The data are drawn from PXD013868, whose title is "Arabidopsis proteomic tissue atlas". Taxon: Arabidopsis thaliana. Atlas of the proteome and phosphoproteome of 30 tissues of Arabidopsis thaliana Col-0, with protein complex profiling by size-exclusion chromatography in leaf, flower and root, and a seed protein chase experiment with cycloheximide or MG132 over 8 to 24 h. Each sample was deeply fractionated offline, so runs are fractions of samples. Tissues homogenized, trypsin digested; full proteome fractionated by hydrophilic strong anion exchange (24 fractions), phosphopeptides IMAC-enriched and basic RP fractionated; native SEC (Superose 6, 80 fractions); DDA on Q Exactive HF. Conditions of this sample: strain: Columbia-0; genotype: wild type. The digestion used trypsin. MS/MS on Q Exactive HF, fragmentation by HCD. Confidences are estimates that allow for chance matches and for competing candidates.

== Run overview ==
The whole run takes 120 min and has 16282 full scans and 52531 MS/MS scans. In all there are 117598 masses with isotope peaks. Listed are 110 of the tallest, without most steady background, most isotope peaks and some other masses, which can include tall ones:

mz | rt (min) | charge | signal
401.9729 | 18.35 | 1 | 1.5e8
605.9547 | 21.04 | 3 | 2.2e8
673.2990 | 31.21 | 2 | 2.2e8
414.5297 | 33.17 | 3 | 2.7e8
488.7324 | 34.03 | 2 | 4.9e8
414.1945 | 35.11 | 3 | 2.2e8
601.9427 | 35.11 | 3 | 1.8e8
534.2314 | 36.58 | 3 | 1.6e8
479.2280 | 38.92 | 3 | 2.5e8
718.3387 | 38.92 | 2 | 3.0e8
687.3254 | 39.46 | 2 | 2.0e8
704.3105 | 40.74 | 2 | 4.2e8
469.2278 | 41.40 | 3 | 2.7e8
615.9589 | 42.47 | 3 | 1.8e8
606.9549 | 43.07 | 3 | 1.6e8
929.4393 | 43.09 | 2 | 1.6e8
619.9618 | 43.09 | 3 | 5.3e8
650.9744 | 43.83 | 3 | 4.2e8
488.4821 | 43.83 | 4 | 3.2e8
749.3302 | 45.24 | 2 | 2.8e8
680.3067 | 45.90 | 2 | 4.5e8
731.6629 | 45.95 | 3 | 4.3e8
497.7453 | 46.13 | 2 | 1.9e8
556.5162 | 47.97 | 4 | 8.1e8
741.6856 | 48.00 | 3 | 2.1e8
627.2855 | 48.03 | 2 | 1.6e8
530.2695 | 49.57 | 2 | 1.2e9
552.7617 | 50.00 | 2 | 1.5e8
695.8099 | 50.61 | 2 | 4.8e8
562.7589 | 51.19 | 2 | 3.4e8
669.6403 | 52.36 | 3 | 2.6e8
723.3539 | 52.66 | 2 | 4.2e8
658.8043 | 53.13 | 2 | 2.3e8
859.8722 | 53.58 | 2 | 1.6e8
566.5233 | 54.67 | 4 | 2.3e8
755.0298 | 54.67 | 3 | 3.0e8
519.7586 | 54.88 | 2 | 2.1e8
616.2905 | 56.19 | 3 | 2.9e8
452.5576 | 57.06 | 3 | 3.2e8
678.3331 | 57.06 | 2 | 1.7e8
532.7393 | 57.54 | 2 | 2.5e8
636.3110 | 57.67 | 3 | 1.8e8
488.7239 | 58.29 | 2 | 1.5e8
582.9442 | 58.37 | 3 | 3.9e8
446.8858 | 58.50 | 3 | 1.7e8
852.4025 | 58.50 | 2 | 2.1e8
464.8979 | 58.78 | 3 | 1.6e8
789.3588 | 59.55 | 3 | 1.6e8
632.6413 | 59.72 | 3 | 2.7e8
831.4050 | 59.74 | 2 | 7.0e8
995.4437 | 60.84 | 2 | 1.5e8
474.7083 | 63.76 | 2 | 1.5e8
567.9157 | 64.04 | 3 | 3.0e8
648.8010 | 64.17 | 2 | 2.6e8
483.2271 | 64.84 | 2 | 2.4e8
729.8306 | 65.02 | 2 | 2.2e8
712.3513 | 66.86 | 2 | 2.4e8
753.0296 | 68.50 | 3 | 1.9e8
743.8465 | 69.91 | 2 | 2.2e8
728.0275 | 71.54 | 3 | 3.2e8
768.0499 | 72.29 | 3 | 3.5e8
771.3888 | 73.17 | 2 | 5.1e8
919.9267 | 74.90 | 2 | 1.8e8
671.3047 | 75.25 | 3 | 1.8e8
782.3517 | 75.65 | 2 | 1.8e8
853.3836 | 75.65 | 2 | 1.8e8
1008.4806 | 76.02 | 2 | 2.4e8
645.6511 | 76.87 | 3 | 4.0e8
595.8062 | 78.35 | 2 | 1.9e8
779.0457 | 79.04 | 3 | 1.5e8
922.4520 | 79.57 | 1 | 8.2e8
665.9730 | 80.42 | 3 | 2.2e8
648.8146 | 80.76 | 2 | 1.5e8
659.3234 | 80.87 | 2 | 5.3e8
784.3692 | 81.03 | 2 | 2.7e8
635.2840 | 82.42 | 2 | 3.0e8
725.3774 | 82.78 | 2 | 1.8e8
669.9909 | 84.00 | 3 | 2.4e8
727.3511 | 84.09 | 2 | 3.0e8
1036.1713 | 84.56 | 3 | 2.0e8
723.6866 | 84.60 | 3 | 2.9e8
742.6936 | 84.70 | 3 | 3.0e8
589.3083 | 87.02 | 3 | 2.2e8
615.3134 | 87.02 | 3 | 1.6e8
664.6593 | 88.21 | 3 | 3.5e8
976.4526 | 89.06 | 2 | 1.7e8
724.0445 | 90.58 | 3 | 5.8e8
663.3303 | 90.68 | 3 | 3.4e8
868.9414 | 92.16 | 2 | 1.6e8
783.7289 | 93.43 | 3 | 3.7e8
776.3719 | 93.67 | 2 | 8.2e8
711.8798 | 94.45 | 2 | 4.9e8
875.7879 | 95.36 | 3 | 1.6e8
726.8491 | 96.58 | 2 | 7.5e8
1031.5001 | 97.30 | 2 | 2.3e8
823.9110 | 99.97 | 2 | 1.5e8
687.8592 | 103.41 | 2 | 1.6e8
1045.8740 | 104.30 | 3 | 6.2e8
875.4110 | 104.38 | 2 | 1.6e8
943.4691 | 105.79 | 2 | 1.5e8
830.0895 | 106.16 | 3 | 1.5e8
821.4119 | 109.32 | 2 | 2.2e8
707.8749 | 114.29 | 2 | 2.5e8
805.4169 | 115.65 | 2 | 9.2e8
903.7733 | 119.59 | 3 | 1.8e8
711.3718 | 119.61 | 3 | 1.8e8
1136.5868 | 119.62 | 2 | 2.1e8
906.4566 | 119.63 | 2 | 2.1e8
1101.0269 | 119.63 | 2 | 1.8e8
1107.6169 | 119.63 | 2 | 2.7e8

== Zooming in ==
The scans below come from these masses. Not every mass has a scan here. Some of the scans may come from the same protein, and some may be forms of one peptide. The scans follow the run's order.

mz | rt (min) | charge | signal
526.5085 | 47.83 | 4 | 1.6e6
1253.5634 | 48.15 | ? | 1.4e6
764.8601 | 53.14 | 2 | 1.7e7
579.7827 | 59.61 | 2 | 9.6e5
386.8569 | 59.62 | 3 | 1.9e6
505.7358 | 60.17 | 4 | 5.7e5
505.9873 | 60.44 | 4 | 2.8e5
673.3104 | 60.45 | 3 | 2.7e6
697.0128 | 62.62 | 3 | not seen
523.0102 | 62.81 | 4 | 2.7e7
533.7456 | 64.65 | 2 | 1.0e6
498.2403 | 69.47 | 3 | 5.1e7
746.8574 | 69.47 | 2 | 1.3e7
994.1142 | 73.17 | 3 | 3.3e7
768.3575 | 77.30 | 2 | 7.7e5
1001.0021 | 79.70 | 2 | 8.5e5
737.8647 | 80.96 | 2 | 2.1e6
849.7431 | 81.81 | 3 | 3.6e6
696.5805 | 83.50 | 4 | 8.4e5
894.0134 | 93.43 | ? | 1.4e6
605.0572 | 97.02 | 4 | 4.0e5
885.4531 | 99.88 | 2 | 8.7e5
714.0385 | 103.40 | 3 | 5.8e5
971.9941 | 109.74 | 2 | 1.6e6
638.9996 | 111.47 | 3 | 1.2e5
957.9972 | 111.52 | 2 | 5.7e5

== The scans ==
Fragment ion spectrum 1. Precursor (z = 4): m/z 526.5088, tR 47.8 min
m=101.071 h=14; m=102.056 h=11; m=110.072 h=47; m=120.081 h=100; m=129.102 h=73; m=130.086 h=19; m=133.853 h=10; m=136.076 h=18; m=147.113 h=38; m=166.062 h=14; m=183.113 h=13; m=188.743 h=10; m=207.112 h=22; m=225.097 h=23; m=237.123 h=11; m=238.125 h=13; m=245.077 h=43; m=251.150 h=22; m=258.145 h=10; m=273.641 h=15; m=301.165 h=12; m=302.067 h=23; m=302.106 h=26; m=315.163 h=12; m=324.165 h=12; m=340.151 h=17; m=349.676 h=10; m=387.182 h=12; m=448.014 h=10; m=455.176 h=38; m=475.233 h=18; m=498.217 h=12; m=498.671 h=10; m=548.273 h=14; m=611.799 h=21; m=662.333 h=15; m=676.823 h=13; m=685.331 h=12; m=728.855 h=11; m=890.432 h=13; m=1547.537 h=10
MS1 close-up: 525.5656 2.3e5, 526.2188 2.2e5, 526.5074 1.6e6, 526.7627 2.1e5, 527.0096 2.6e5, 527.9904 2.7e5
Top candidate: LHSHATSFGFQEVKEEEK [99%]
From: 2-methoxy-6-polyprenyl-1,4-benzoquinol methylase, mitochondrial (COQ5, Q9LVC8)
Labelled peaks: 101.071 -> Imm-Q; 102.056 -> Imm-E; 110.072 -> Imm-H; 120.081 -> Imm-F; 129.102 -> y1-H2O; 130.086 -> y1-NH3; 147.113 -> y1; 225.097 -> internal HS; 238.125 -> b4^2; 251.150 -> b2; 258.145 -> y2-H2O; 273.641 -> b5^2; 315.163 -> b6-H2O^2; 324.165 -> b6^2; 387.182 -> y3-H2O; 475.233 -> b4; 611.799 -> y10^2; 662.333 -> y5; 676.823 -> y11-NH3^2; 685.331 -> y11^2; 728.855 -> y12^2; 890.432 -> y7

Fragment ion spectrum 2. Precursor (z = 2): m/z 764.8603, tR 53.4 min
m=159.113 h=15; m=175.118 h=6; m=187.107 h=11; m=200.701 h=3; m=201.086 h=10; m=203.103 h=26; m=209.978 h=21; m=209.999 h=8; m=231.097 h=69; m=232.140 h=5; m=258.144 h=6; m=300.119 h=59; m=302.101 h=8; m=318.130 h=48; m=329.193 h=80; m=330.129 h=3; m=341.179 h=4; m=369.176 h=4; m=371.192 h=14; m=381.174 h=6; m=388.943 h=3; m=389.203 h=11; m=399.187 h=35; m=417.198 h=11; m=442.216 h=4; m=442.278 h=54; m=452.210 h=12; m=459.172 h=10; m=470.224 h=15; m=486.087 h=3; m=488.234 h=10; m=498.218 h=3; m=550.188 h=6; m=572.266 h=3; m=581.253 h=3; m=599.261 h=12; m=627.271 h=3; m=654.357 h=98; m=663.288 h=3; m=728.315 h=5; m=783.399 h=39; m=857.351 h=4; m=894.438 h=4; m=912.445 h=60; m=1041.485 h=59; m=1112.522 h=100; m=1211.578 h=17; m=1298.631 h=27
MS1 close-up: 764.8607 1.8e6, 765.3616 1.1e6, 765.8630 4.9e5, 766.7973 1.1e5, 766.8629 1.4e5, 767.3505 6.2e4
Top candidate: TESVAEEEPDLPGR [99%]
From: Protein SWEETIE (SWEETIE, F4HRS2)
Labelled peaks: 159.113 -> internal SV-CO; 175.118 -> y1; 187.107 -> internal SV; 201.086 -> internal AE; 203.103 -> a2; 231.097 -> b2; 232.140 -> y2; 258.144 -> internal SVA; 300.119 -> b3-H2O; 318.130 -> b3; 329.193 -> y3; 330.129 -> internal AEE; 389.203 -> a4; 399.187 -> b4-H2O; 417.198 -> b4; 442.278 -> y4; 459.172 -> internal AEEE; 470.224 -> b5-H2O; 488.234 -> b5; 599.261 -> b6-H2O; 654.357 -> y6; 728.315 -> b7-H2O; 783.399 -> y7; 857.351 -> b8-H2O; 894.438 -> y8-H2O; 912.445 -> y8; 1041.485 -> y9; 1112.522 -> y10; 1298.631 -> y12

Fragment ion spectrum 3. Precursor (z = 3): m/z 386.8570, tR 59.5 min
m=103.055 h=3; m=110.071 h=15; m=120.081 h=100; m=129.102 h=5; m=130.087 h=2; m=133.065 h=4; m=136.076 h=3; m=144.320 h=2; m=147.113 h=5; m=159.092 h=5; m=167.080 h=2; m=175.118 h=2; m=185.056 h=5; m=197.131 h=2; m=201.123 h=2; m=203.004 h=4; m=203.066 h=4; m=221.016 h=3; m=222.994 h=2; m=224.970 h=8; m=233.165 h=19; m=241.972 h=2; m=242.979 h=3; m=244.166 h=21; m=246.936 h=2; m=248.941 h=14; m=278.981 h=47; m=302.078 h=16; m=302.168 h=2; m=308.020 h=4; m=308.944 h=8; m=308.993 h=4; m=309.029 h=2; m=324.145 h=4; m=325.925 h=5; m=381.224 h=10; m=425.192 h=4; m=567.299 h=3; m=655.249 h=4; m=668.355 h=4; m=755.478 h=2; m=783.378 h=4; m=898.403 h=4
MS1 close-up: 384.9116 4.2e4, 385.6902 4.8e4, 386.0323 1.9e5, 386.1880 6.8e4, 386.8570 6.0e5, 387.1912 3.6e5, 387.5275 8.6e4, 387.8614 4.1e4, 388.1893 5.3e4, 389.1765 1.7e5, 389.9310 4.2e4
Top candidate: FLDDTWHPK [99%]
From: Protein argonaute 9 (AGO9, Q84VQ0)
Labelled peaks: 110.071 -> Imm-H; 120.081 -> Imm-F; 129.102 -> y1-H2O; 130.087 -> y1-NH3; 147.113 -> y1; 159.092 -> Imm-W; 233.165 -> a2; 244.166 -> y2; 324.145 -> internal WH; 381.224 -> y3; 425.192 -> internal TWH; 567.299 -> y4; 668.355 -> y5; 783.378 -> y6; 898.403 -> y7

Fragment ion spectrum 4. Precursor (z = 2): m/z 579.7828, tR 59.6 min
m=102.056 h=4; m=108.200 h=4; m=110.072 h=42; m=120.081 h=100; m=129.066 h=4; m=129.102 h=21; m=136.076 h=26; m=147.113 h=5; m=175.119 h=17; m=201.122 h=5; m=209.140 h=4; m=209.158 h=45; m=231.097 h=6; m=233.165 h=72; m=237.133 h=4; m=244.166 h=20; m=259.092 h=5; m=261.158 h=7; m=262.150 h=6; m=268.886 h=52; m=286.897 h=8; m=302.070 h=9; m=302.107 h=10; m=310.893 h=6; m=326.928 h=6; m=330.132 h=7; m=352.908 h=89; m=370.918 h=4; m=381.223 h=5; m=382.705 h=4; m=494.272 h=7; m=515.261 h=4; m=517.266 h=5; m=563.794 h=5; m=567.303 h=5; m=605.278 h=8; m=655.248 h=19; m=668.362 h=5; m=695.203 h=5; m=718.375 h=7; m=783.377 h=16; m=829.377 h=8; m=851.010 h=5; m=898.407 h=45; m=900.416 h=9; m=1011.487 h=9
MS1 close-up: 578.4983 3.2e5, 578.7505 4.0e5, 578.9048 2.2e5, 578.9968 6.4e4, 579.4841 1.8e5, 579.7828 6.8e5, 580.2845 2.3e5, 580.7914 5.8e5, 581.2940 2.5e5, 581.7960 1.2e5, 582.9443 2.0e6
Same neutral mass as scan 3, in a different charge state and at about the same time. Shared peaks include that scan's y1, y2, y3, y4, y6 and y7.
Top candidate: FLDDTWHPK [99%]
From: Protein argonaute 9 (AGO9, Q84VQ0)
Labelled peaks: 110.072 -> Imm-H; 120.081 -> Imm-F; 129.102 -> y1-H2O; 147.113 -> y1; 233.165 -> a2; 244.166 -> y2; 261.158 -> b2; 381.223 -> y3; 567.303 -> y4; 783.377 -> y6; 898.407 -> y7; 1011.487 -> y8

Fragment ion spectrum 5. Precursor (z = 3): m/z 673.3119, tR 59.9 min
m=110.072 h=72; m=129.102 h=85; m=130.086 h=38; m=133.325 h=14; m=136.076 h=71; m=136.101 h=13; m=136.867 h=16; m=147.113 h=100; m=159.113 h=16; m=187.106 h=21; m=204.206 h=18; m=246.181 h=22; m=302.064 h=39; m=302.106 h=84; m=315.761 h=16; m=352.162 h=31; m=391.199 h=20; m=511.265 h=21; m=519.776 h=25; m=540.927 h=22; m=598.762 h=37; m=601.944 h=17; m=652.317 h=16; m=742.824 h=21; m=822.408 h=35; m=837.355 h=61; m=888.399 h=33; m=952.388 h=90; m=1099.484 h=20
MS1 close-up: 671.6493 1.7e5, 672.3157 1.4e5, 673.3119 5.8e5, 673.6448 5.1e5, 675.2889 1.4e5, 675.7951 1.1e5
Top candidate: VDHLKDNPFDM[Oxidation]DDDVVK [90%]
From: Lon protease homolog 1, mitochondrial (LON1, P93655)
Labelled peaks: 110.072 -> Imm-H; 129.102 -> y1-H2O; 130.086 -> y1-NH3; 147.113 -> y1; 187.106 -> a2; 246.181 -> y2; 352.162 -> b3; 598.762 -> y10^2; 601.944 -> y15^3; 822.408 -> b7; 837.355 -> y7; 888.399 -> y8-CH4SO; 952.388 -> y8

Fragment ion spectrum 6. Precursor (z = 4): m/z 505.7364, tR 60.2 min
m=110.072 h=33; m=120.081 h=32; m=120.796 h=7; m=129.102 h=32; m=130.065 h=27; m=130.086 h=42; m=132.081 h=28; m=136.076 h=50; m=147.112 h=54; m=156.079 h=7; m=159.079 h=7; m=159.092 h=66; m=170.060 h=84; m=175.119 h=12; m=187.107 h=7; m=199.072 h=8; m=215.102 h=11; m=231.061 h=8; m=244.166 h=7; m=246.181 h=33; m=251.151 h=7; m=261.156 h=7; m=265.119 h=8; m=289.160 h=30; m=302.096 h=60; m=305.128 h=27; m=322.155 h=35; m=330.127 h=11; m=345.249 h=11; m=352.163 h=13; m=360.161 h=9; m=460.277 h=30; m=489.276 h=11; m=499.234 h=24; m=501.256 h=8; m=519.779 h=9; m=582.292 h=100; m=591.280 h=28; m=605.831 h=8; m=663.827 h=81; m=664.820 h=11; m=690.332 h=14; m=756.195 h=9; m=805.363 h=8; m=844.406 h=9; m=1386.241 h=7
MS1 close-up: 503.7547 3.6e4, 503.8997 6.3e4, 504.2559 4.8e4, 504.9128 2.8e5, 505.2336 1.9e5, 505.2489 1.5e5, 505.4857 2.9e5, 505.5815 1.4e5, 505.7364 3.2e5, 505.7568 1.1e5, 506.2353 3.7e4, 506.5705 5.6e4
Top candidate: VDHLKDNPFDM[Oxidation]DDDVVK via the M+2 peak [99%]
From: Lon protease homolog 1, mitochondrial (LON1, P93655)
Labelled peaks: 110.072 -> Imm-H; 120.081 -> Imm-F; 129.102 -> y1-H2O; 130.086 -> y1-NH3; 147.112 -> y1; 187.107 -> a2; 215.102 -> b2; 246.181 -> y2; 330.127 -> internal DDV; 345.249 -> y3; 352.163 -> b3; 460.277 -> y4; 591.280 -> b10^2; 690.332 -> y6

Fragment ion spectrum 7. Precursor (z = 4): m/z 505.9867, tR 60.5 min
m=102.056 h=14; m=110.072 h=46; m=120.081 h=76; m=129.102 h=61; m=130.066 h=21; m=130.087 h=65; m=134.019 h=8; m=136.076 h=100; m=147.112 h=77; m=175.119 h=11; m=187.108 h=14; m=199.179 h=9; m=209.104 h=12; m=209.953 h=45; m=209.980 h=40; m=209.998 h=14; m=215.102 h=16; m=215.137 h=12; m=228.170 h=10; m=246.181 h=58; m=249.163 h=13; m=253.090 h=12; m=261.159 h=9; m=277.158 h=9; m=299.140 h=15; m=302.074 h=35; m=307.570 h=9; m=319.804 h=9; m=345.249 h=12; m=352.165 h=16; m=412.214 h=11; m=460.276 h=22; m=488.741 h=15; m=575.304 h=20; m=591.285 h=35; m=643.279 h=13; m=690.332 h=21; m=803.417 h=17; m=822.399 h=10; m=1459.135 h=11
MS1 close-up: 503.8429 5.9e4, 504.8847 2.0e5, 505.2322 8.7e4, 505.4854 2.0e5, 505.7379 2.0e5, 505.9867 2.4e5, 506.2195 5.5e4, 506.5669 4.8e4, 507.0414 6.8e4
Top candidate: VDHLKDNPFDM[Oxidation]DDDVVK via the M+3 peak [99%]
From: Lon protease homolog 1, mitochondrial (LON1, P93655)
Labelled peaks: 110.072 -> Imm-H; 120.081 -> Imm-F; 129.102 -> y1-H2O; 130.087 -> y1-NH3; 147.112 -> y1; 187.108 -> a2; 215.102 -> b2; 228.170 -> y2-H2O; 246.181 -> y2; 345.249 -> y3; 352.165 -> b3; 460.276 -> y4; 575.304 -> y5; 591.285 -> b10^2; 690.332 -> y6; 822.399 -> b7

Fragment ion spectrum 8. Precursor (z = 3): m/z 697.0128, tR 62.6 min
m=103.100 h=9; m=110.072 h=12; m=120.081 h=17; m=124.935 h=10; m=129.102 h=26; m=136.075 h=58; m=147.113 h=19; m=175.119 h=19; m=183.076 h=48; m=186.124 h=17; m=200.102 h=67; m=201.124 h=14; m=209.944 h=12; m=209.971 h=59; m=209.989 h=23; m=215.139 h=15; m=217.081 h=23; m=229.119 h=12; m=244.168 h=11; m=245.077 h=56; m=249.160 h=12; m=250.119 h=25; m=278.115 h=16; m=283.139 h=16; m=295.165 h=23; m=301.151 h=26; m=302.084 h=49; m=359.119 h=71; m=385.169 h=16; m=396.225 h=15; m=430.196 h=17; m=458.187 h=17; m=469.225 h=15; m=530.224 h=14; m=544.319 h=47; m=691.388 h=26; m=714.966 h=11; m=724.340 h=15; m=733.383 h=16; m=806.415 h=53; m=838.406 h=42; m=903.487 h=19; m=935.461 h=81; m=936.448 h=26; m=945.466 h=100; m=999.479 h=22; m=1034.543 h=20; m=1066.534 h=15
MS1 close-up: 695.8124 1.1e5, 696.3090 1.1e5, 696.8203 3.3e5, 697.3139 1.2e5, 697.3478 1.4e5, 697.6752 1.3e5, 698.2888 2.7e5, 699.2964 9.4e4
Top candidate: AQTILDEDHYGLSDVKER [90%]
From: Lon protease homolog 1, mitochondrial (LON1, P93655)
Labelled peaks: 110.072 -> Imm-H; 136.075 -> Imm-Y; 175.119 -> y1; 183.076 -> b2-NH3; 200.102 -> b2; 283.139 -> b3-H2O; 301.151 -> b3; 396.225 -> b4-H2O; 724.340 -> y12^2; 733.383 -> y6; 838.406 -> y14^2; 903.487 -> y8; 945.466 -> y16^2
Probably co-isolated: DENVEDFGAIQR/2 at m/z 696.82, with 245.077 -> b2; 359.119 -> b3; 458.187 -> b4; 544.319 -> y5; 691.388 -> y6; 806.415 -> y7; 935.461 -> y8

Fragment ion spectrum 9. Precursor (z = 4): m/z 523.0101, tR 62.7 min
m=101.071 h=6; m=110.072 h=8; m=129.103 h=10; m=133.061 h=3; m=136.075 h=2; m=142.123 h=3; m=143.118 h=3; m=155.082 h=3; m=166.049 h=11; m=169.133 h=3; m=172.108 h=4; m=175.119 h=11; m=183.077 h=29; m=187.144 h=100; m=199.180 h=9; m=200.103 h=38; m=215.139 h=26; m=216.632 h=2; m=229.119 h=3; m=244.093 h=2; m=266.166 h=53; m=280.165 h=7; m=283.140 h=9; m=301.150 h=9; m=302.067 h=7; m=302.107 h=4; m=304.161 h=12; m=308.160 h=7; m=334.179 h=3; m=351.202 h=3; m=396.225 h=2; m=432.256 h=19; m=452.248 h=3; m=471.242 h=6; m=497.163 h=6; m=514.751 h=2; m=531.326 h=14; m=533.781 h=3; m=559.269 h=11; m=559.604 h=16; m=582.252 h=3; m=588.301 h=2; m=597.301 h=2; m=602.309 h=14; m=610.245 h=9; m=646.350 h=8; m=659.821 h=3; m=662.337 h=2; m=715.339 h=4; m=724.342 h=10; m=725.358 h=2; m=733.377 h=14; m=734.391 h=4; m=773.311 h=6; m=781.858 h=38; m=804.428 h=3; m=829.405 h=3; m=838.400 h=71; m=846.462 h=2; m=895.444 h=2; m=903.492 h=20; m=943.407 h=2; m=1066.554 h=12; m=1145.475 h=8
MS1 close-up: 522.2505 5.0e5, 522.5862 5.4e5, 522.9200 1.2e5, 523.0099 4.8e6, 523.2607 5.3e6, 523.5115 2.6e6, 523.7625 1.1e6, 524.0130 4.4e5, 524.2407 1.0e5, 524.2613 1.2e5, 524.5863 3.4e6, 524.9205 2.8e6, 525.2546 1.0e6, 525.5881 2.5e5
Same neutral mass as scan 8, in a different charge state and at about the same time. The peaks in common include scan 8's b2, b3, y1, y6, y8, y12^2 and y14^2.
Top candidate: AQTILDEDHYGLSDVKER [99%]
From: Lon protease homolog 1, mitochondrial (LON1, P93655)
Labelled peaks: 101.071 -> Imm-Q; 110.072 -> Imm-H; 136.075 -> Imm-Y; 172.108 -> a2; 175.119 -> y1; 183.077 -> b2-NH3; 187.144 -> internal TI-CO; 200.103 -> b2; 215.139 -> internal TI; 216.632 -> y3^2; 229.119 -> internal LD; 266.166 -> y4^2; 283.140 -> b3-H2O; 301.150 -> b3; 304.161 -> y2; 334.179 -> internal YGL; 396.225 -> b4-H2O; 432.256 -> y3; 452.248 -> y8^2; 471.242 -> internal ILDE; 497.163 -> internal DEDH; 531.326 -> y4; 533.781 -> y9^2; 559.269 -> y14^3; 559.604 -> y14^3 isotope; 602.309 -> y10^2; 646.350 -> y5; 659.821 -> y11^2; 715.339 -> y12-H2O^2; 724.342 -> y12^2; 733.377 -> y6; 781.858 -> y13^2; 838.400 -> y14^2; 846.462 -> y7; 903.492 -> y8; 1066.554 -> y9

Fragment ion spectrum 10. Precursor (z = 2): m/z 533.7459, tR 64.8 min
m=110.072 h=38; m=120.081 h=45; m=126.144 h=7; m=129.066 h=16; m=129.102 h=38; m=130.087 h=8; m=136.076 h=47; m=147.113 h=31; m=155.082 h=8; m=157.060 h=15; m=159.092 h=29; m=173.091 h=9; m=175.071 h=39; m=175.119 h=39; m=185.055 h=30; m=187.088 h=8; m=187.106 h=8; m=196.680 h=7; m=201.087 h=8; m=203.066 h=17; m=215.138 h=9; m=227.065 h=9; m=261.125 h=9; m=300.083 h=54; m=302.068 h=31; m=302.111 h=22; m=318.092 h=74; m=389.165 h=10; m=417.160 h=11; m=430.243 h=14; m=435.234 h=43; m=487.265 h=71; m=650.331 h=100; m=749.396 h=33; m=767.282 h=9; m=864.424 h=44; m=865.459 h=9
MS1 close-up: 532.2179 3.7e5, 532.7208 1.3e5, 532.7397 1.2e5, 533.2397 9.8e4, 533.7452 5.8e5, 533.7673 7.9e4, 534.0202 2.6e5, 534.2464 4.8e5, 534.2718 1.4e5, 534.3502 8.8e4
Top candidate: N[Deamidated]SDVYGPWK [98%]
From: Protein argonaute 9 (AGO9, Q84VQ0)
Labelled peaks: 129.102 -> y1-H2O; 130.087 -> y1-NH3; 136.076 -> Imm-Y; 147.113 -> y1; 155.082 -> internal GP; 159.092 -> Imm-W; 175.071 -> a2; 185.055 -> b2-H2O; 203.066 -> b2; 300.083 -> b3-H2O; 318.092 -> b3; 389.165 -> a4; 417.160 -> b4; 430.243 -> y3; 487.265 -> y4; 650.331 -> y5; 749.396 -> y6; 864.424 -> y7

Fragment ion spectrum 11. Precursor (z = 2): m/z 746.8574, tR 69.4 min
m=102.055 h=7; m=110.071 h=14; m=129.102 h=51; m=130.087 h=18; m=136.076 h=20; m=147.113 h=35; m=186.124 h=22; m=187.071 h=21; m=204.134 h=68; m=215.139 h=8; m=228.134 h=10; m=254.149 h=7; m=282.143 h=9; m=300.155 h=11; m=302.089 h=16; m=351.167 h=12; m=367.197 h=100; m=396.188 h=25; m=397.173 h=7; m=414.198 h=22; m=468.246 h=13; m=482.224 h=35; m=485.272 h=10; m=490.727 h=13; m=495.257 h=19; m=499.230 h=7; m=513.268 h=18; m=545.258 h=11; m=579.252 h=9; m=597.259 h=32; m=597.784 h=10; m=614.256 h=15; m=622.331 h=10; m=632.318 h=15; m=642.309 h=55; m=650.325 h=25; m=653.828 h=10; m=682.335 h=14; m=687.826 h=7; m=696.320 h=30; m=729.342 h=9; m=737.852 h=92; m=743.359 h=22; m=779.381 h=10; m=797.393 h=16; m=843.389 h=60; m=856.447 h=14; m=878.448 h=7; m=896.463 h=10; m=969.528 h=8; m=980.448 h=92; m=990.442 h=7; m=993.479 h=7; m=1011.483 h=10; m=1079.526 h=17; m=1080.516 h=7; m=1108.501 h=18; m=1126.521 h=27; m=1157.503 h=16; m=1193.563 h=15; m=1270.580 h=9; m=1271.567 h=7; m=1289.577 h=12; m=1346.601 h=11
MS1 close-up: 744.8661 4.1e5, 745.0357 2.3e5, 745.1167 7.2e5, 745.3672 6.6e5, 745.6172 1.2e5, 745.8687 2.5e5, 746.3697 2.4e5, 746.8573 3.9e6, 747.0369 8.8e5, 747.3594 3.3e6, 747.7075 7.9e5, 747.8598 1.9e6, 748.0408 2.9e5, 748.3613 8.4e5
Top candidate: EGLNVHFVDDYGK [99%]
From: Lon protease homolog 1, mitochondrial (LON1, P93655)
Labelled peaks: 102.055 -> a1; 110.071 -> Imm-H; 129.102 -> y1-H2O; 130.087 -> y1-NH3; 136.076 -> Imm-Y; 147.113 -> y1; 186.124 -> y2-H2O; 187.071 -> b2; 204.134 -> y2; 228.134 -> internal LN; 282.143 -> b3-H2O; 300.155 -> b3; 367.197 -> y3; 396.188 -> b4-H2O; 397.173 -> b4-NH3; 414.198 -> b4; 482.224 -> y4; 485.272 -> a5; 490.727 -> y8^2; 495.257 -> b5-H2O; 499.230 -> internal HFVD; 513.268 -> b5; 622.331 -> a6; 632.318 -> b6-H2O; 650.325 -> b6; 653.828 -> y11^2; 682.335 -> y12^2; 696.320 -> y6; 737.852 -> p-H2O^2; 779.381 -> b7-H2O; 797.393 -> b7; 843.389 -> y7; 878.448 -> b8-H2O; 896.463 -> b8; 980.448 -> y8; 993.479 -> b9-H2O; 1011.483 -> b9; 1108.501 -> b10-H2O; 1126.521 -> b10; 1193.563 -> y10; 1271.567 -> b11-H2O; 1289.577 -> b11; 1346.601 -> b12

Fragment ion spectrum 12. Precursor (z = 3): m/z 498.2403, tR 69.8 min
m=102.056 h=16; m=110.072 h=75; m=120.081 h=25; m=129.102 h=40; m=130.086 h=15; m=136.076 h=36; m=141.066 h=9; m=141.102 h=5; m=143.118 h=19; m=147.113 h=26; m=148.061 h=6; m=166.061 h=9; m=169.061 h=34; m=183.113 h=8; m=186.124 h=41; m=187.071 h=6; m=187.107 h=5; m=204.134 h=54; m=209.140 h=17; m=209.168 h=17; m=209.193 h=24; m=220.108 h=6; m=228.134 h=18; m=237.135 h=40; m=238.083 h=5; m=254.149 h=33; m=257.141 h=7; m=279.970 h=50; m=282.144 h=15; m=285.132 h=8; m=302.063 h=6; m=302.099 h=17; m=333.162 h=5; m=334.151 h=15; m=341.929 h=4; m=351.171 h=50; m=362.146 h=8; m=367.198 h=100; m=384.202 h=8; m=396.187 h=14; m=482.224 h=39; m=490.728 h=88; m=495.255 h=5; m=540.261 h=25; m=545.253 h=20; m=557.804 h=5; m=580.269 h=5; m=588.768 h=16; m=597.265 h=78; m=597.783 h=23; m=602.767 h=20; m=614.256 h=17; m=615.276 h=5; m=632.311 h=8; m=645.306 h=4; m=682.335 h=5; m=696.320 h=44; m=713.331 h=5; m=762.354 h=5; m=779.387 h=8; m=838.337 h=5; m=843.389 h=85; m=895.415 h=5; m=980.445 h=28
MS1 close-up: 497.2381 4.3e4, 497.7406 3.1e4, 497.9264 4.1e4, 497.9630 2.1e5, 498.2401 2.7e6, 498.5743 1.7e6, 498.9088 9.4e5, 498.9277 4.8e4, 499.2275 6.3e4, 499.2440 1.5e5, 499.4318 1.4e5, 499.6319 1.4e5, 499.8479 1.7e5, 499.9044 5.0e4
The same neutral mass as scan 11, in a different charge state and at about the same time. Shared peaks include scan 11's y2, y3, y4, y6, y7, y8, y8^2 and y12^2.
Top candidate: EGLNVHFVDDYGK [99%]
From: Lon protease homolog 1, mitochondrial (LON1, P93655)
Labelled peaks: 102.056 -> a1; 110.072 -> Imm-H; 120.081 -> Imm-F; 129.102 -> y1-H2O; 130.086 -> y1-NH3; 136.076 -> Imm-Y; 147.113 -> y1; 169.061 -> b2-H2O; 186.124 -> y2-H2O; 187.071 -> b2; 187.107 -> y2-NH3; 204.134 -> y2; 209.140 -> internal VH-CO; 228.134 -> internal LN; 237.135 -> internal VH; 257.141 -> internal HF-CO; 282.144 -> b3-H2O; 285.132 -> internal HF; 367.198 -> y3; 384.202 -> internal VHF; 396.187 -> b4-H2O; 482.224 -> y4; 490.728 -> y8^2; 495.255 -> b5-H2O; 540.261 -> y9^2; 588.768 -> y10-NH3^2; 632.311 -> b6-H2O; 645.306 -> y11-NH3^2; 682.335 -> y12^2; 696.320 -> y6; 779.387 -> b7-H2O; 843.389 -> y7; 980.445 -> y8

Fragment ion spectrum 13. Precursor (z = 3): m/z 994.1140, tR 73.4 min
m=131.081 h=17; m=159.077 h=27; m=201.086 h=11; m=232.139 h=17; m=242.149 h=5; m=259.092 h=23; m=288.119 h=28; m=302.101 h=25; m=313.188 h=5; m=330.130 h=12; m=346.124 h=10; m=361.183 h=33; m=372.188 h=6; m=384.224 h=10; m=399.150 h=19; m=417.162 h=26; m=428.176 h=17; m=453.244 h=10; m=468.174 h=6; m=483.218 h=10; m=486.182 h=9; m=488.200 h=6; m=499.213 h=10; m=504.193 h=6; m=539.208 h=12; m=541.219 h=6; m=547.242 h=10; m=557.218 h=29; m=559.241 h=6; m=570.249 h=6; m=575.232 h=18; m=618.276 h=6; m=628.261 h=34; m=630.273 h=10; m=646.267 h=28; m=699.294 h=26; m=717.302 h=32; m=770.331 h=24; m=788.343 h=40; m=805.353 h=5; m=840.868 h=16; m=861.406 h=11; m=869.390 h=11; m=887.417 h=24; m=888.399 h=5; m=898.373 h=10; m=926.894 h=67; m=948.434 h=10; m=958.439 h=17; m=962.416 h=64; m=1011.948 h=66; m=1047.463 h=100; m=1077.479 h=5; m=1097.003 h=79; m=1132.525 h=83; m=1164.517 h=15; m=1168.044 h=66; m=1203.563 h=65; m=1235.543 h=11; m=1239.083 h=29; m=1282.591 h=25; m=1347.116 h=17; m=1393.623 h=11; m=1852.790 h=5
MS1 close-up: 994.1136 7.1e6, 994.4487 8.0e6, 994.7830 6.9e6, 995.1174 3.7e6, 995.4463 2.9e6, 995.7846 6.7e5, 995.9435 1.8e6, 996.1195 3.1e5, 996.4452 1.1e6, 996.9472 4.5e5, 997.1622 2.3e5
Top candidate: SAEESAAAAVAVAGDASESAASESGEKADEGR [99%]
From: Pre-mRNA-processing factor 39-1 (PRP39-1, Q93ZR3)
Labelled peaks: 131.081 -> a2; 159.077 -> b2; 201.086 -> internal AE; 232.139 -> y2; 242.149 -> internal AAV; 259.092 -> internal EE; 288.119 -> b3; 302.101 -> internal DEG; 313.188 -> internal AAAV; 330.130 -> internal AEE; 346.124 -> internal EES; 361.183 -> y3; 399.150 -> b4-H2O; 417.162 -> b4; 486.182 -> b5-H2O; 504.193 -> b5; 547.242 -> y5; 557.218 -> b6-H2O; 575.232 -> b6; 618.276 -> y12^2; 628.261 -> b7-H2O; 646.267 -> b7; 699.294 -> b8-H2O; 717.302 -> b8; 770.331 -> b9-H2O; 788.343 -> b9; 805.353 -> y16^2; 840.868 -> y17^2; 861.406 -> y8; 869.390 -> b10-H2O; 887.417 -> b10; 898.373 -> y18^2; 926.894 -> y19^2; 948.434 -> y9; 958.439 -> b11; 962.416 -> y20^2; 1011.948 -> y21^2; 1047.463 -> y22^2; 1077.479 -> y10; 1097.003 -> y23^2; 1132.525 -> y24^2; 1164.517 -> y11; 1168.044 -> y25^2; 1203.563 -> y26^2; 1235.543 -> y12; 1239.083 -> y27^2; 1282.591 -> y28^2; 1347.116 -> y29^2; 1393.623 -> y14; 1852.790 -> y19

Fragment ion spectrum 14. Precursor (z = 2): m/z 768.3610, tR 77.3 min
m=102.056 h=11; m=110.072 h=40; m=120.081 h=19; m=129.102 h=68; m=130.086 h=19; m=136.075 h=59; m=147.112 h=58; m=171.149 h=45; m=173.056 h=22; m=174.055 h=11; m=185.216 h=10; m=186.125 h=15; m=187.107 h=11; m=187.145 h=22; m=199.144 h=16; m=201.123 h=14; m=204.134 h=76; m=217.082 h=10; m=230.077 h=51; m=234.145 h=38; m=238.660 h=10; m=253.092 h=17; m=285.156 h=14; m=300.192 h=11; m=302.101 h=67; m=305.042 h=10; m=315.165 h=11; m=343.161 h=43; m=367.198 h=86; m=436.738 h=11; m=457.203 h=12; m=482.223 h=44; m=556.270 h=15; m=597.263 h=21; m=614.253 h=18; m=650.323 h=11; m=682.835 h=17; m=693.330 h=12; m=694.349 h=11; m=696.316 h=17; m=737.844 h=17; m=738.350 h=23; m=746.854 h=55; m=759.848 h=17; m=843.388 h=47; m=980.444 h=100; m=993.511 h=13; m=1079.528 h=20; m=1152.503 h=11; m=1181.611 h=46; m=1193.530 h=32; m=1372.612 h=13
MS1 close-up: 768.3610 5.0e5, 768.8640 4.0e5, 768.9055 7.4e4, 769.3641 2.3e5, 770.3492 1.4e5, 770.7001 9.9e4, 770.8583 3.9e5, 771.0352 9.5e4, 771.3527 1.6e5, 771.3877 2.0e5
Relative to scan 11, the neutral mass is about 43.01 Da heavier. Shared peaks include scan 11's y1, y2, y3, y4, y6, y7 and y8. Shifted by that mass: scan 11's b2 to 230.077, b3 to 343.161, b4 to 457.203, b5 to 556.270, b6 to 693.330.
Top candidate: [Carbamyl]-EGLNVHFVDDYGK [90%]
From: Lon protease homolog 1, mitochondrial (LON1, P93655)
Labelled peaks: 102.056 -> Imm-E; 110.072 -> Imm-H; 120.081 -> Imm-F; 129.102 -> y1-H2O; 130.086 -> y1-NH3; 136.075 -> Imm-Y; 147.112 -> y1; 173.056 -> b1; 186.125 -> y2-H2O; 187.107 -> y2-NH3; 204.134 -> y2; 230.077 -> b2; 285.156 -> internal GLN; 315.165 -> a3; 343.161 -> b3; 367.198 -> y3; 457.203 -> b4; 482.223 -> y4; 556.270 -> b5; 693.330 -> b6; 696.316 -> y6; 759.848 -> p-NH3^2; 843.388 -> y7; 980.444 -> y8; 1152.503 -> b10-NH3

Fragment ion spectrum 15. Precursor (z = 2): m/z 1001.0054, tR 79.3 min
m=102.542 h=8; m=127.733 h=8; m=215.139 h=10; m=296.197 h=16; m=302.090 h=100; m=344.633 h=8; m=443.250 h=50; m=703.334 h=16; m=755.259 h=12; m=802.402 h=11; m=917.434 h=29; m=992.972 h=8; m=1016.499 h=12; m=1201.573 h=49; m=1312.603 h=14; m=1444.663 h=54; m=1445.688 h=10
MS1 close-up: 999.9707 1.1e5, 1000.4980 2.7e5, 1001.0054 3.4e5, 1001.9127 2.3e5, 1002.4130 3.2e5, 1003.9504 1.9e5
Top candidate: LTVEIDQGGAVDVNDDLAR via the M+1 peak [90%]
From: Probable rRNA-processing protein EBP2 homolog (EBP2, Q9LUJ5)
Labelled peaks: 215.139 -> b2; 296.197 -> b3-H2O; 443.250 -> b4; 703.334 -> y6; 802.402 -> y7; 917.434 -> y8; 1016.499 -> y9; 1201.573 -> y12; 1312.603 -> y13-NH3; 1444.663 -> y14

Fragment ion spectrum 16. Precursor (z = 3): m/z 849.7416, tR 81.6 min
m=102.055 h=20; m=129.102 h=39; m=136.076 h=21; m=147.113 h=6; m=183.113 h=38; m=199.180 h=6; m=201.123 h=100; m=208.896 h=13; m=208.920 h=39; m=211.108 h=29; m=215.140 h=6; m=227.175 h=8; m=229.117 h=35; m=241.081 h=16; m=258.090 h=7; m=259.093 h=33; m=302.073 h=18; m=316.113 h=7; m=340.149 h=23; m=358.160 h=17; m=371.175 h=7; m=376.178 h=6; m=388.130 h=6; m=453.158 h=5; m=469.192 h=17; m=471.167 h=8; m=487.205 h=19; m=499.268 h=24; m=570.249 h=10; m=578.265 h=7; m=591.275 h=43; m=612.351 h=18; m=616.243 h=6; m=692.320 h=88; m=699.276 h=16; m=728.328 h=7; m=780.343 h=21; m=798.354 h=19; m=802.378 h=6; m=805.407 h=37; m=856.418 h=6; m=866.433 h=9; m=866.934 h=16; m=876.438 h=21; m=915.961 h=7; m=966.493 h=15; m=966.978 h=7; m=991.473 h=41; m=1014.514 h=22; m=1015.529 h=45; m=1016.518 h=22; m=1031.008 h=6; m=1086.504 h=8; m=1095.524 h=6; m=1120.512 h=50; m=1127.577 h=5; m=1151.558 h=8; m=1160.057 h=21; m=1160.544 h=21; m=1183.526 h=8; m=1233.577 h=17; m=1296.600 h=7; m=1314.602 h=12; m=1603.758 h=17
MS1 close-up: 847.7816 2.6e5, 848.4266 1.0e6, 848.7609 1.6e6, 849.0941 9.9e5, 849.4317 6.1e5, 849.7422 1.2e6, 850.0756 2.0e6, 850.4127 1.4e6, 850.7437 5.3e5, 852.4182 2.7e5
Top candidate: EVEEETVKPC[Carbamidomethyl]LIEDALTSQNDK [99%]
From: Protein SWEETIE (SWEETIE, F4HRS2)
Labelled peaks: 102.055 -> a1; 129.102 -> y1-H2O; 147.113 -> y1; 199.180 -> internal LI-CO; 201.123 -> a2; 211.108 -> b2-H2O; 215.140 -> internal LT; 227.175 -> internal LI; 229.117 -> b2; 241.081 -> internal EE-H2O; 258.090 -> internal PC[Carbamidomethyl]; 259.093 -> internal EE; 316.113 -> internal EDA; 340.149 -> b3-H2O; 358.160 -> b3; 371.175 -> internal PC[Carbamidomethyl]L; 376.178 -> y3; 469.192 -> b4-H2O; 487.205 -> b4; 499.268 -> internal KPC[Carbamidomethyl]L; 591.275 -> y5; 616.243 -> b5; 692.320 -> y6; 699.276 -> b6-H2O; 728.328 -> internal PC[Carbamidomethyl]LIED; 798.354 -> b7-H2O; 802.378 -> y14^2; 805.407 -> y7; 866.433 -> y15^2; 866.934 -> y15^2 isotope; 876.438 -> y8; 915.961 -> y16^2; 966.493 -> y17^2; 991.473 -> y9; 1031.008 -> y18^2; 1086.504 -> b19^2; 1095.524 -> y19^2; 1120.512 -> y10; 1151.558 -> y20-NH3^2; 1160.057 -> y20^2; 1183.526 -> b10-H2O; 1233.577 -> y11; 1296.600 -> b11-H2O; 1314.602 -> b11; 1603.758 -> y14

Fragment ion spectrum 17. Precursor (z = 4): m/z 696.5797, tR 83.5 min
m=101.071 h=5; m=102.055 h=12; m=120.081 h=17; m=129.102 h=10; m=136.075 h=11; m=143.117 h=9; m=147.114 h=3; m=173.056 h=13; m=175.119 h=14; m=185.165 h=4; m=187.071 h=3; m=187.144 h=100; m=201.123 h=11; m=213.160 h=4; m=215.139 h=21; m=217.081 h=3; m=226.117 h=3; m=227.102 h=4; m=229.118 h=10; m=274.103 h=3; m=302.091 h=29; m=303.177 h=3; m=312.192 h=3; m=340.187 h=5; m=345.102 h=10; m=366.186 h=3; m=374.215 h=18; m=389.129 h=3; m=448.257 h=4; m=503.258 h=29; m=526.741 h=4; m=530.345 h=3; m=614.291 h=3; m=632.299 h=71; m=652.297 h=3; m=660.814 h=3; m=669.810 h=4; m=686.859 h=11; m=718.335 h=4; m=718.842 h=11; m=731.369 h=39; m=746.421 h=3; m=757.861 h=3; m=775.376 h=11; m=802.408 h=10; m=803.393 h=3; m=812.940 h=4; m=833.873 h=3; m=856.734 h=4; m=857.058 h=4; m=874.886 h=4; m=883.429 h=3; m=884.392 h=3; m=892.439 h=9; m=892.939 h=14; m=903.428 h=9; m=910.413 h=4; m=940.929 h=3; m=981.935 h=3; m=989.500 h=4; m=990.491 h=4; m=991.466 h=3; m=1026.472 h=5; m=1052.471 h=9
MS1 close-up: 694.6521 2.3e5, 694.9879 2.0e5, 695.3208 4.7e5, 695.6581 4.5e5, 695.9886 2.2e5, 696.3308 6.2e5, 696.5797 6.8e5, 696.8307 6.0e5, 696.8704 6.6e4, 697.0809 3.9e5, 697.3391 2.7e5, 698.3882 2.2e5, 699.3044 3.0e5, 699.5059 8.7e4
Top candidate: TIDNDILHM[Oxidation]DKTFGFDTAVEEAQR via the M+1 peak [85%]
From: ATP-dependent 6-phosphofructokinase 5, chloroplastic (PFK5, Q8VYN6)
Labelled peaks: 101.071 -> Imm-Q; 102.055 -> Imm-E; 120.081 -> Imm-F; 175.119 -> y1; 187.144 -> a2; 201.123 -> internal ID-CO; 215.139 -> b2; 217.081 -> internal DT; 229.118 -> internal ID; 303.177 -> y2; 345.102 -> internal DND; 366.186 -> y6^2; 374.215 -> y3; 503.258 -> y4; 526.741 -> b9-NH3^2; 614.291 -> y5-H2O; 632.299 -> y5; 731.369 -> y6; 802.408 -> y7; 856.734 -> y22^3; 1026.472 -> b18^2; 1052.471 -> b9-NH3

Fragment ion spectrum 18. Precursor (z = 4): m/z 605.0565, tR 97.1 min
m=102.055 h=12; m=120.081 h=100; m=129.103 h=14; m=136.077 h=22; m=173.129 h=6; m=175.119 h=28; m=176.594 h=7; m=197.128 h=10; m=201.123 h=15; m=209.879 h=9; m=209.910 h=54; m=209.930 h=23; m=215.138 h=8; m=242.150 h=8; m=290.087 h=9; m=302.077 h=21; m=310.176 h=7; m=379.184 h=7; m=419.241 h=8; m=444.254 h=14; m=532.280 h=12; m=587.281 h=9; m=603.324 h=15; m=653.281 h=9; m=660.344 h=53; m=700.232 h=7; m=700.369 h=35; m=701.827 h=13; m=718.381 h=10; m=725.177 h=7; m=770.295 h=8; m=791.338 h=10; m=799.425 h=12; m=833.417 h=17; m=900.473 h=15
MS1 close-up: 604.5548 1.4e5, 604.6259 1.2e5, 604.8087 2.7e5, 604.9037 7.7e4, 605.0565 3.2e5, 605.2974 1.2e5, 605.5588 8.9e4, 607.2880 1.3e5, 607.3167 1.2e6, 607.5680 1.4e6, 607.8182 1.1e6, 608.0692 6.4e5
Top candidate: KPNDKGEFEEVEITVLNYYK via the M+2 peak [85%]
From: Protein argonaute 9 (AGO9, Q84VQ0)
Labelled peaks: 102.055 -> Imm-E; 120.081 -> Imm-F; 129.103 -> y1-H2O; 136.077 -> Imm-Y; 310.176 -> y2; 587.281 -> y4; 700.369 -> y5; 701.827 -> b12^2; 799.425 -> y6; 900.473 -> y7

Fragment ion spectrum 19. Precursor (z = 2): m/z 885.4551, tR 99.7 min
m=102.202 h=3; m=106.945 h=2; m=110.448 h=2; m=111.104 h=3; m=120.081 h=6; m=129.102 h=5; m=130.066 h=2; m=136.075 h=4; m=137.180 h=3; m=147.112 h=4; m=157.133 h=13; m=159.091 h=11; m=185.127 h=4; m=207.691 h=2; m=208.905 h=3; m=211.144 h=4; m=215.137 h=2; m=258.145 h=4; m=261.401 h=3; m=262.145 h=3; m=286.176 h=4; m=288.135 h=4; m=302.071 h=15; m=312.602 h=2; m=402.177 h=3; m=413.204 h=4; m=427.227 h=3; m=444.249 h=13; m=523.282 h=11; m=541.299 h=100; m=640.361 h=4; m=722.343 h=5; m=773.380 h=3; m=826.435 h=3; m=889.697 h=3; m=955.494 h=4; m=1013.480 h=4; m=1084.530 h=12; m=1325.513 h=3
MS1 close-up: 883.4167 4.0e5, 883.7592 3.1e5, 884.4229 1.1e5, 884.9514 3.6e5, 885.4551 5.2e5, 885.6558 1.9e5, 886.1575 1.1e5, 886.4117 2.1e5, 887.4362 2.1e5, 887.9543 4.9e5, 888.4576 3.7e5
Top candidate: ALTWNVEEWVPPAEK via the M+1 peak [90%]
Labelled peaks: 129.102 -> y1-H2O; 147.112 -> y1; 157.133 -> a2; 159.091 -> Imm-W; 185.127 -> b2; 215.137 -> internal LT; 258.145 -> y2-H2O; 286.176 -> b3; 288.135 -> internal TW; 402.177 -> internal TWN; 427.227 -> y4-NH3; 444.249 -> y4; 523.282 -> y5-H2O; 541.299 -> y5; 640.361 -> y6; 826.435 -> y7; 955.494 -> y8; 1084.530 -> y9

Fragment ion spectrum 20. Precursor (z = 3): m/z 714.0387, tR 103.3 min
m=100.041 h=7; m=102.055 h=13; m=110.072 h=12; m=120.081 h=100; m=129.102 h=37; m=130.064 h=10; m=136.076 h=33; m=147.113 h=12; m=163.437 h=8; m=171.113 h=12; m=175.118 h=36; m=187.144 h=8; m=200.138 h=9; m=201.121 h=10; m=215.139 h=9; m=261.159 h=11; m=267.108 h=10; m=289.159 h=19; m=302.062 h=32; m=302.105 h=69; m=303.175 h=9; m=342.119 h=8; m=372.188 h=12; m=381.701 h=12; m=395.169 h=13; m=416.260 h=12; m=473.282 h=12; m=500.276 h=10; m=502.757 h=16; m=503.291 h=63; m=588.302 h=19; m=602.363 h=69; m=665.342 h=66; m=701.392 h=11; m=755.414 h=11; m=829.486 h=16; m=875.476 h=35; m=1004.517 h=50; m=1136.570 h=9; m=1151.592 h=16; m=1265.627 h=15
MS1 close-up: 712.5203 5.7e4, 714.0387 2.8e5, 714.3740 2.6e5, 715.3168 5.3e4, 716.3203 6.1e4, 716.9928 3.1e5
Top candidate: RPTYFPIEFC[Carbamidomethyl]NLVSLQR [99%]
From: Protein argonaute 9 (AGO9, Q84VQ0)
Labelled peaks: 102.055 -> Imm-E; 120.081 -> Imm-F; 136.076 -> Imm-Y; 175.118 -> y1; 201.121 -> internal SL; 303.175 -> y2; 381.701 -> b6^2; 416.260 -> y3; 502.757 -> b8^2; 503.291 -> y4; 602.363 -> y5; 665.342 -> b5; 829.486 -> y7; 875.476 -> b7; 1004.517 -> b8; 1136.570 -> y9; 1151.592 -> b9; 1265.627 -> y10

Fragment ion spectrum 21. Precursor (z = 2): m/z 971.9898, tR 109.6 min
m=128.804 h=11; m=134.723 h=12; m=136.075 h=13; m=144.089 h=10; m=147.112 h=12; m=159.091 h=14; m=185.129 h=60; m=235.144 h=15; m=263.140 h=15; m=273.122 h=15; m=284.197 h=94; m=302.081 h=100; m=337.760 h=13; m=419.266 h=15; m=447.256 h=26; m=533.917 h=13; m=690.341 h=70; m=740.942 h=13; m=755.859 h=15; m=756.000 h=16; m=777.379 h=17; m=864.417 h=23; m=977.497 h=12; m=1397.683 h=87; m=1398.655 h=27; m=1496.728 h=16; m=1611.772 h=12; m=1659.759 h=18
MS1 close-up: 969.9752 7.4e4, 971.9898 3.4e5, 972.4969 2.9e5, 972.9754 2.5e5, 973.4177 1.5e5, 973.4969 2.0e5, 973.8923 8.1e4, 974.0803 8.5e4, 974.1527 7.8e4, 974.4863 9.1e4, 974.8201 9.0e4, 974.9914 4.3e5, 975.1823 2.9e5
Top candidate: ALVYVGTDFLSSPLW[Dioxidation]DK [85%]
From: Pre-mRNA-processing factor 39-1 (PRP39-1, Q93ZR3)
Labelled peaks: 136.075 -> Imm-Y; 147.112 -> y1; 159.091 -> Imm-W; 185.129 -> b2; 235.144 -> internal VY-CO; 263.140 -> internal VY; 284.197 -> b3; 419.266 -> a4; 447.256 -> b4; 690.341 -> y5; 777.379 -> y6; 864.417 -> y7; 977.497 -> y8; 1397.683 -> y12; 1496.728 -> y13; 1659.759 -> y14

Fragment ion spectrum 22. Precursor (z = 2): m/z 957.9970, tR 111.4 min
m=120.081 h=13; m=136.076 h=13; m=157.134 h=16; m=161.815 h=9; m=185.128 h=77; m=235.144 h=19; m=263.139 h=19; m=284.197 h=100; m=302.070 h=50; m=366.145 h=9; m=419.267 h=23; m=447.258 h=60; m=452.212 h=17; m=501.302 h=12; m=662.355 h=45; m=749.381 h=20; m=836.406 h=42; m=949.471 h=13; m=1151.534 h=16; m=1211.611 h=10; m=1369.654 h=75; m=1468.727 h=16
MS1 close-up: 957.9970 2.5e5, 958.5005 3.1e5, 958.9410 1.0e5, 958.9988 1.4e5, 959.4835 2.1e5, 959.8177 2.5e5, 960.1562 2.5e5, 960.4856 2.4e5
Compared with scan 21, the neutral mass is about 27.99 Da lighter. The peaks in common include scan 21's b2, b3 and b4. Shifted by that mass: scan 21's y5 to 662.355, y6 to 749.381, y13 to 1468.727.
Top candidate: ALVYVGTDFLSSPLW[Trp->Kynurenin]DK [85%]
From: Pre-mRNA-processing factor 39-1 (PRP39-1, Q93ZR3)
Labelled peaks: 120.081 -> Imm-F; 136.076 -> Imm-Y; 157.134 -> a2; 185.128 -> b2; 235.144 -> internal VY-CO; 263.139 -> internal VY; 284.197 -> b3; 419.267 -> a4; 447.258 -> b4; 452.212 -> y3; 662.355 -> y5; 749.381 -> y6; 836.406 -> y7; 949.471 -> p-NH3^2; 1369.654 -> y12; 1468.727 -> y13

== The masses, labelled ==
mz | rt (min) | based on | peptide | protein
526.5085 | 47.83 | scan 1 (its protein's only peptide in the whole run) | LHSHATSFGFQEVKEEEK | COQ5 (rests on one peptide)
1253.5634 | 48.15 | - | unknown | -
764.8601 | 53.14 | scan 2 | TESVAEEEPDLPGR | SWEETIE
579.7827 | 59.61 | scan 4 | FLDDTWHPK | AGO9
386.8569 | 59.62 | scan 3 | FLDDTWHPK | AGO9
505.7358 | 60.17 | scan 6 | VDHLKDNPFDM[Oxidation]DDDVVK via the M+2 peak | LON1
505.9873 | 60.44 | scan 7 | VDHLKDNPFDM[Oxidation]DDDVVK via the M+3 peak | LON1
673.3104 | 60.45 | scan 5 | VDHLKDNPFDM[Oxidation]DDDVVK | LON1
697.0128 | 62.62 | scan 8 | AQTILDEDHYGLSDVKER | LON1
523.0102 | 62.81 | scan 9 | AQTILDEDHYGLSDVKER | LON1
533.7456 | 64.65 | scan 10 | N[Deamidated]SDVYGPWK | AGO9
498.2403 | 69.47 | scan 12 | EGLNVHFVDDYGK | LON1
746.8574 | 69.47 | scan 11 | EGLNVHFVDDYGK | LON1
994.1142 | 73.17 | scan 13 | SAEESAAAAVAVAGDASESAASESGEKADEGR | PRP39-1
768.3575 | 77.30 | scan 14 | [Carbamyl]-EGLNVHFVDDYGK | LON1
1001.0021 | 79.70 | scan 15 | LTVEIDQGGAVDVNDDLAR via the M+1 peak | EBP2
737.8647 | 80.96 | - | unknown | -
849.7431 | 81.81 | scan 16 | EVEEETVKPC[Carbamidomethyl]LIEDALTSQNDK | SWEETIE
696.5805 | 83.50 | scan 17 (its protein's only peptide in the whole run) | TIDNDILHM[Oxidation]DKTFGFDTAVEEAQR via the M+1 peak | PFK5 (rests on one peptide)
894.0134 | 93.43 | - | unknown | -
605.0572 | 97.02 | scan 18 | KPNDKGEFEEVEITVLNYYK via the M+2 peak | AGO9
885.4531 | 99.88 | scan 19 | ALTWNVEEWVPPAEK via the M+1 peak | -
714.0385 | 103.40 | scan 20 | RPTYFPIEFC[Carbamidomethyl]NLVSLQR | AGO9
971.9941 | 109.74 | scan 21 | ALVYVGTDFLSSPLW[Dioxidation]DK | PRP39-1
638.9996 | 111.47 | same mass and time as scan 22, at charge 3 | ALVYVGTDFLSSPLW[Trp->Kynurenin]DK | PRP39-1
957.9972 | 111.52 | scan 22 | ALVYVGTDFLSSPLW[Trp->Kynurenin]DK | PRP39-1

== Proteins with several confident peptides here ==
- Scans 2 and 16: 2 peptides of Protein SWEETIE (SWEETIE, F4HRS2). These scans cover residues 2045-2058 and 2118-2139 of its 2222 residues.
- Scans 3, 4, 10, 18 and 20: 4 peptides of Protein argonaute 9 (AGO9, Q84VQ0). These scans cover residues 326-345, 367-383, 560-568 and 738-746 of its 896 residues.
- Scans 5, 6, 7, 8, 9, 11, 12 and 14: 3 peptides of Lon protease homolog 1, mitochondrial (LON1, P93655). These scans cover residues 215-231, 424-441 and 915-927 of its 940 residues.
- Scans 13, 21 and 22: 2 peptides of Pre-mRNA-processing factor 39-1 (PRP39-1, Q93ZR3). These scans cover residues 197-213 and 263-294 of its 768 residues.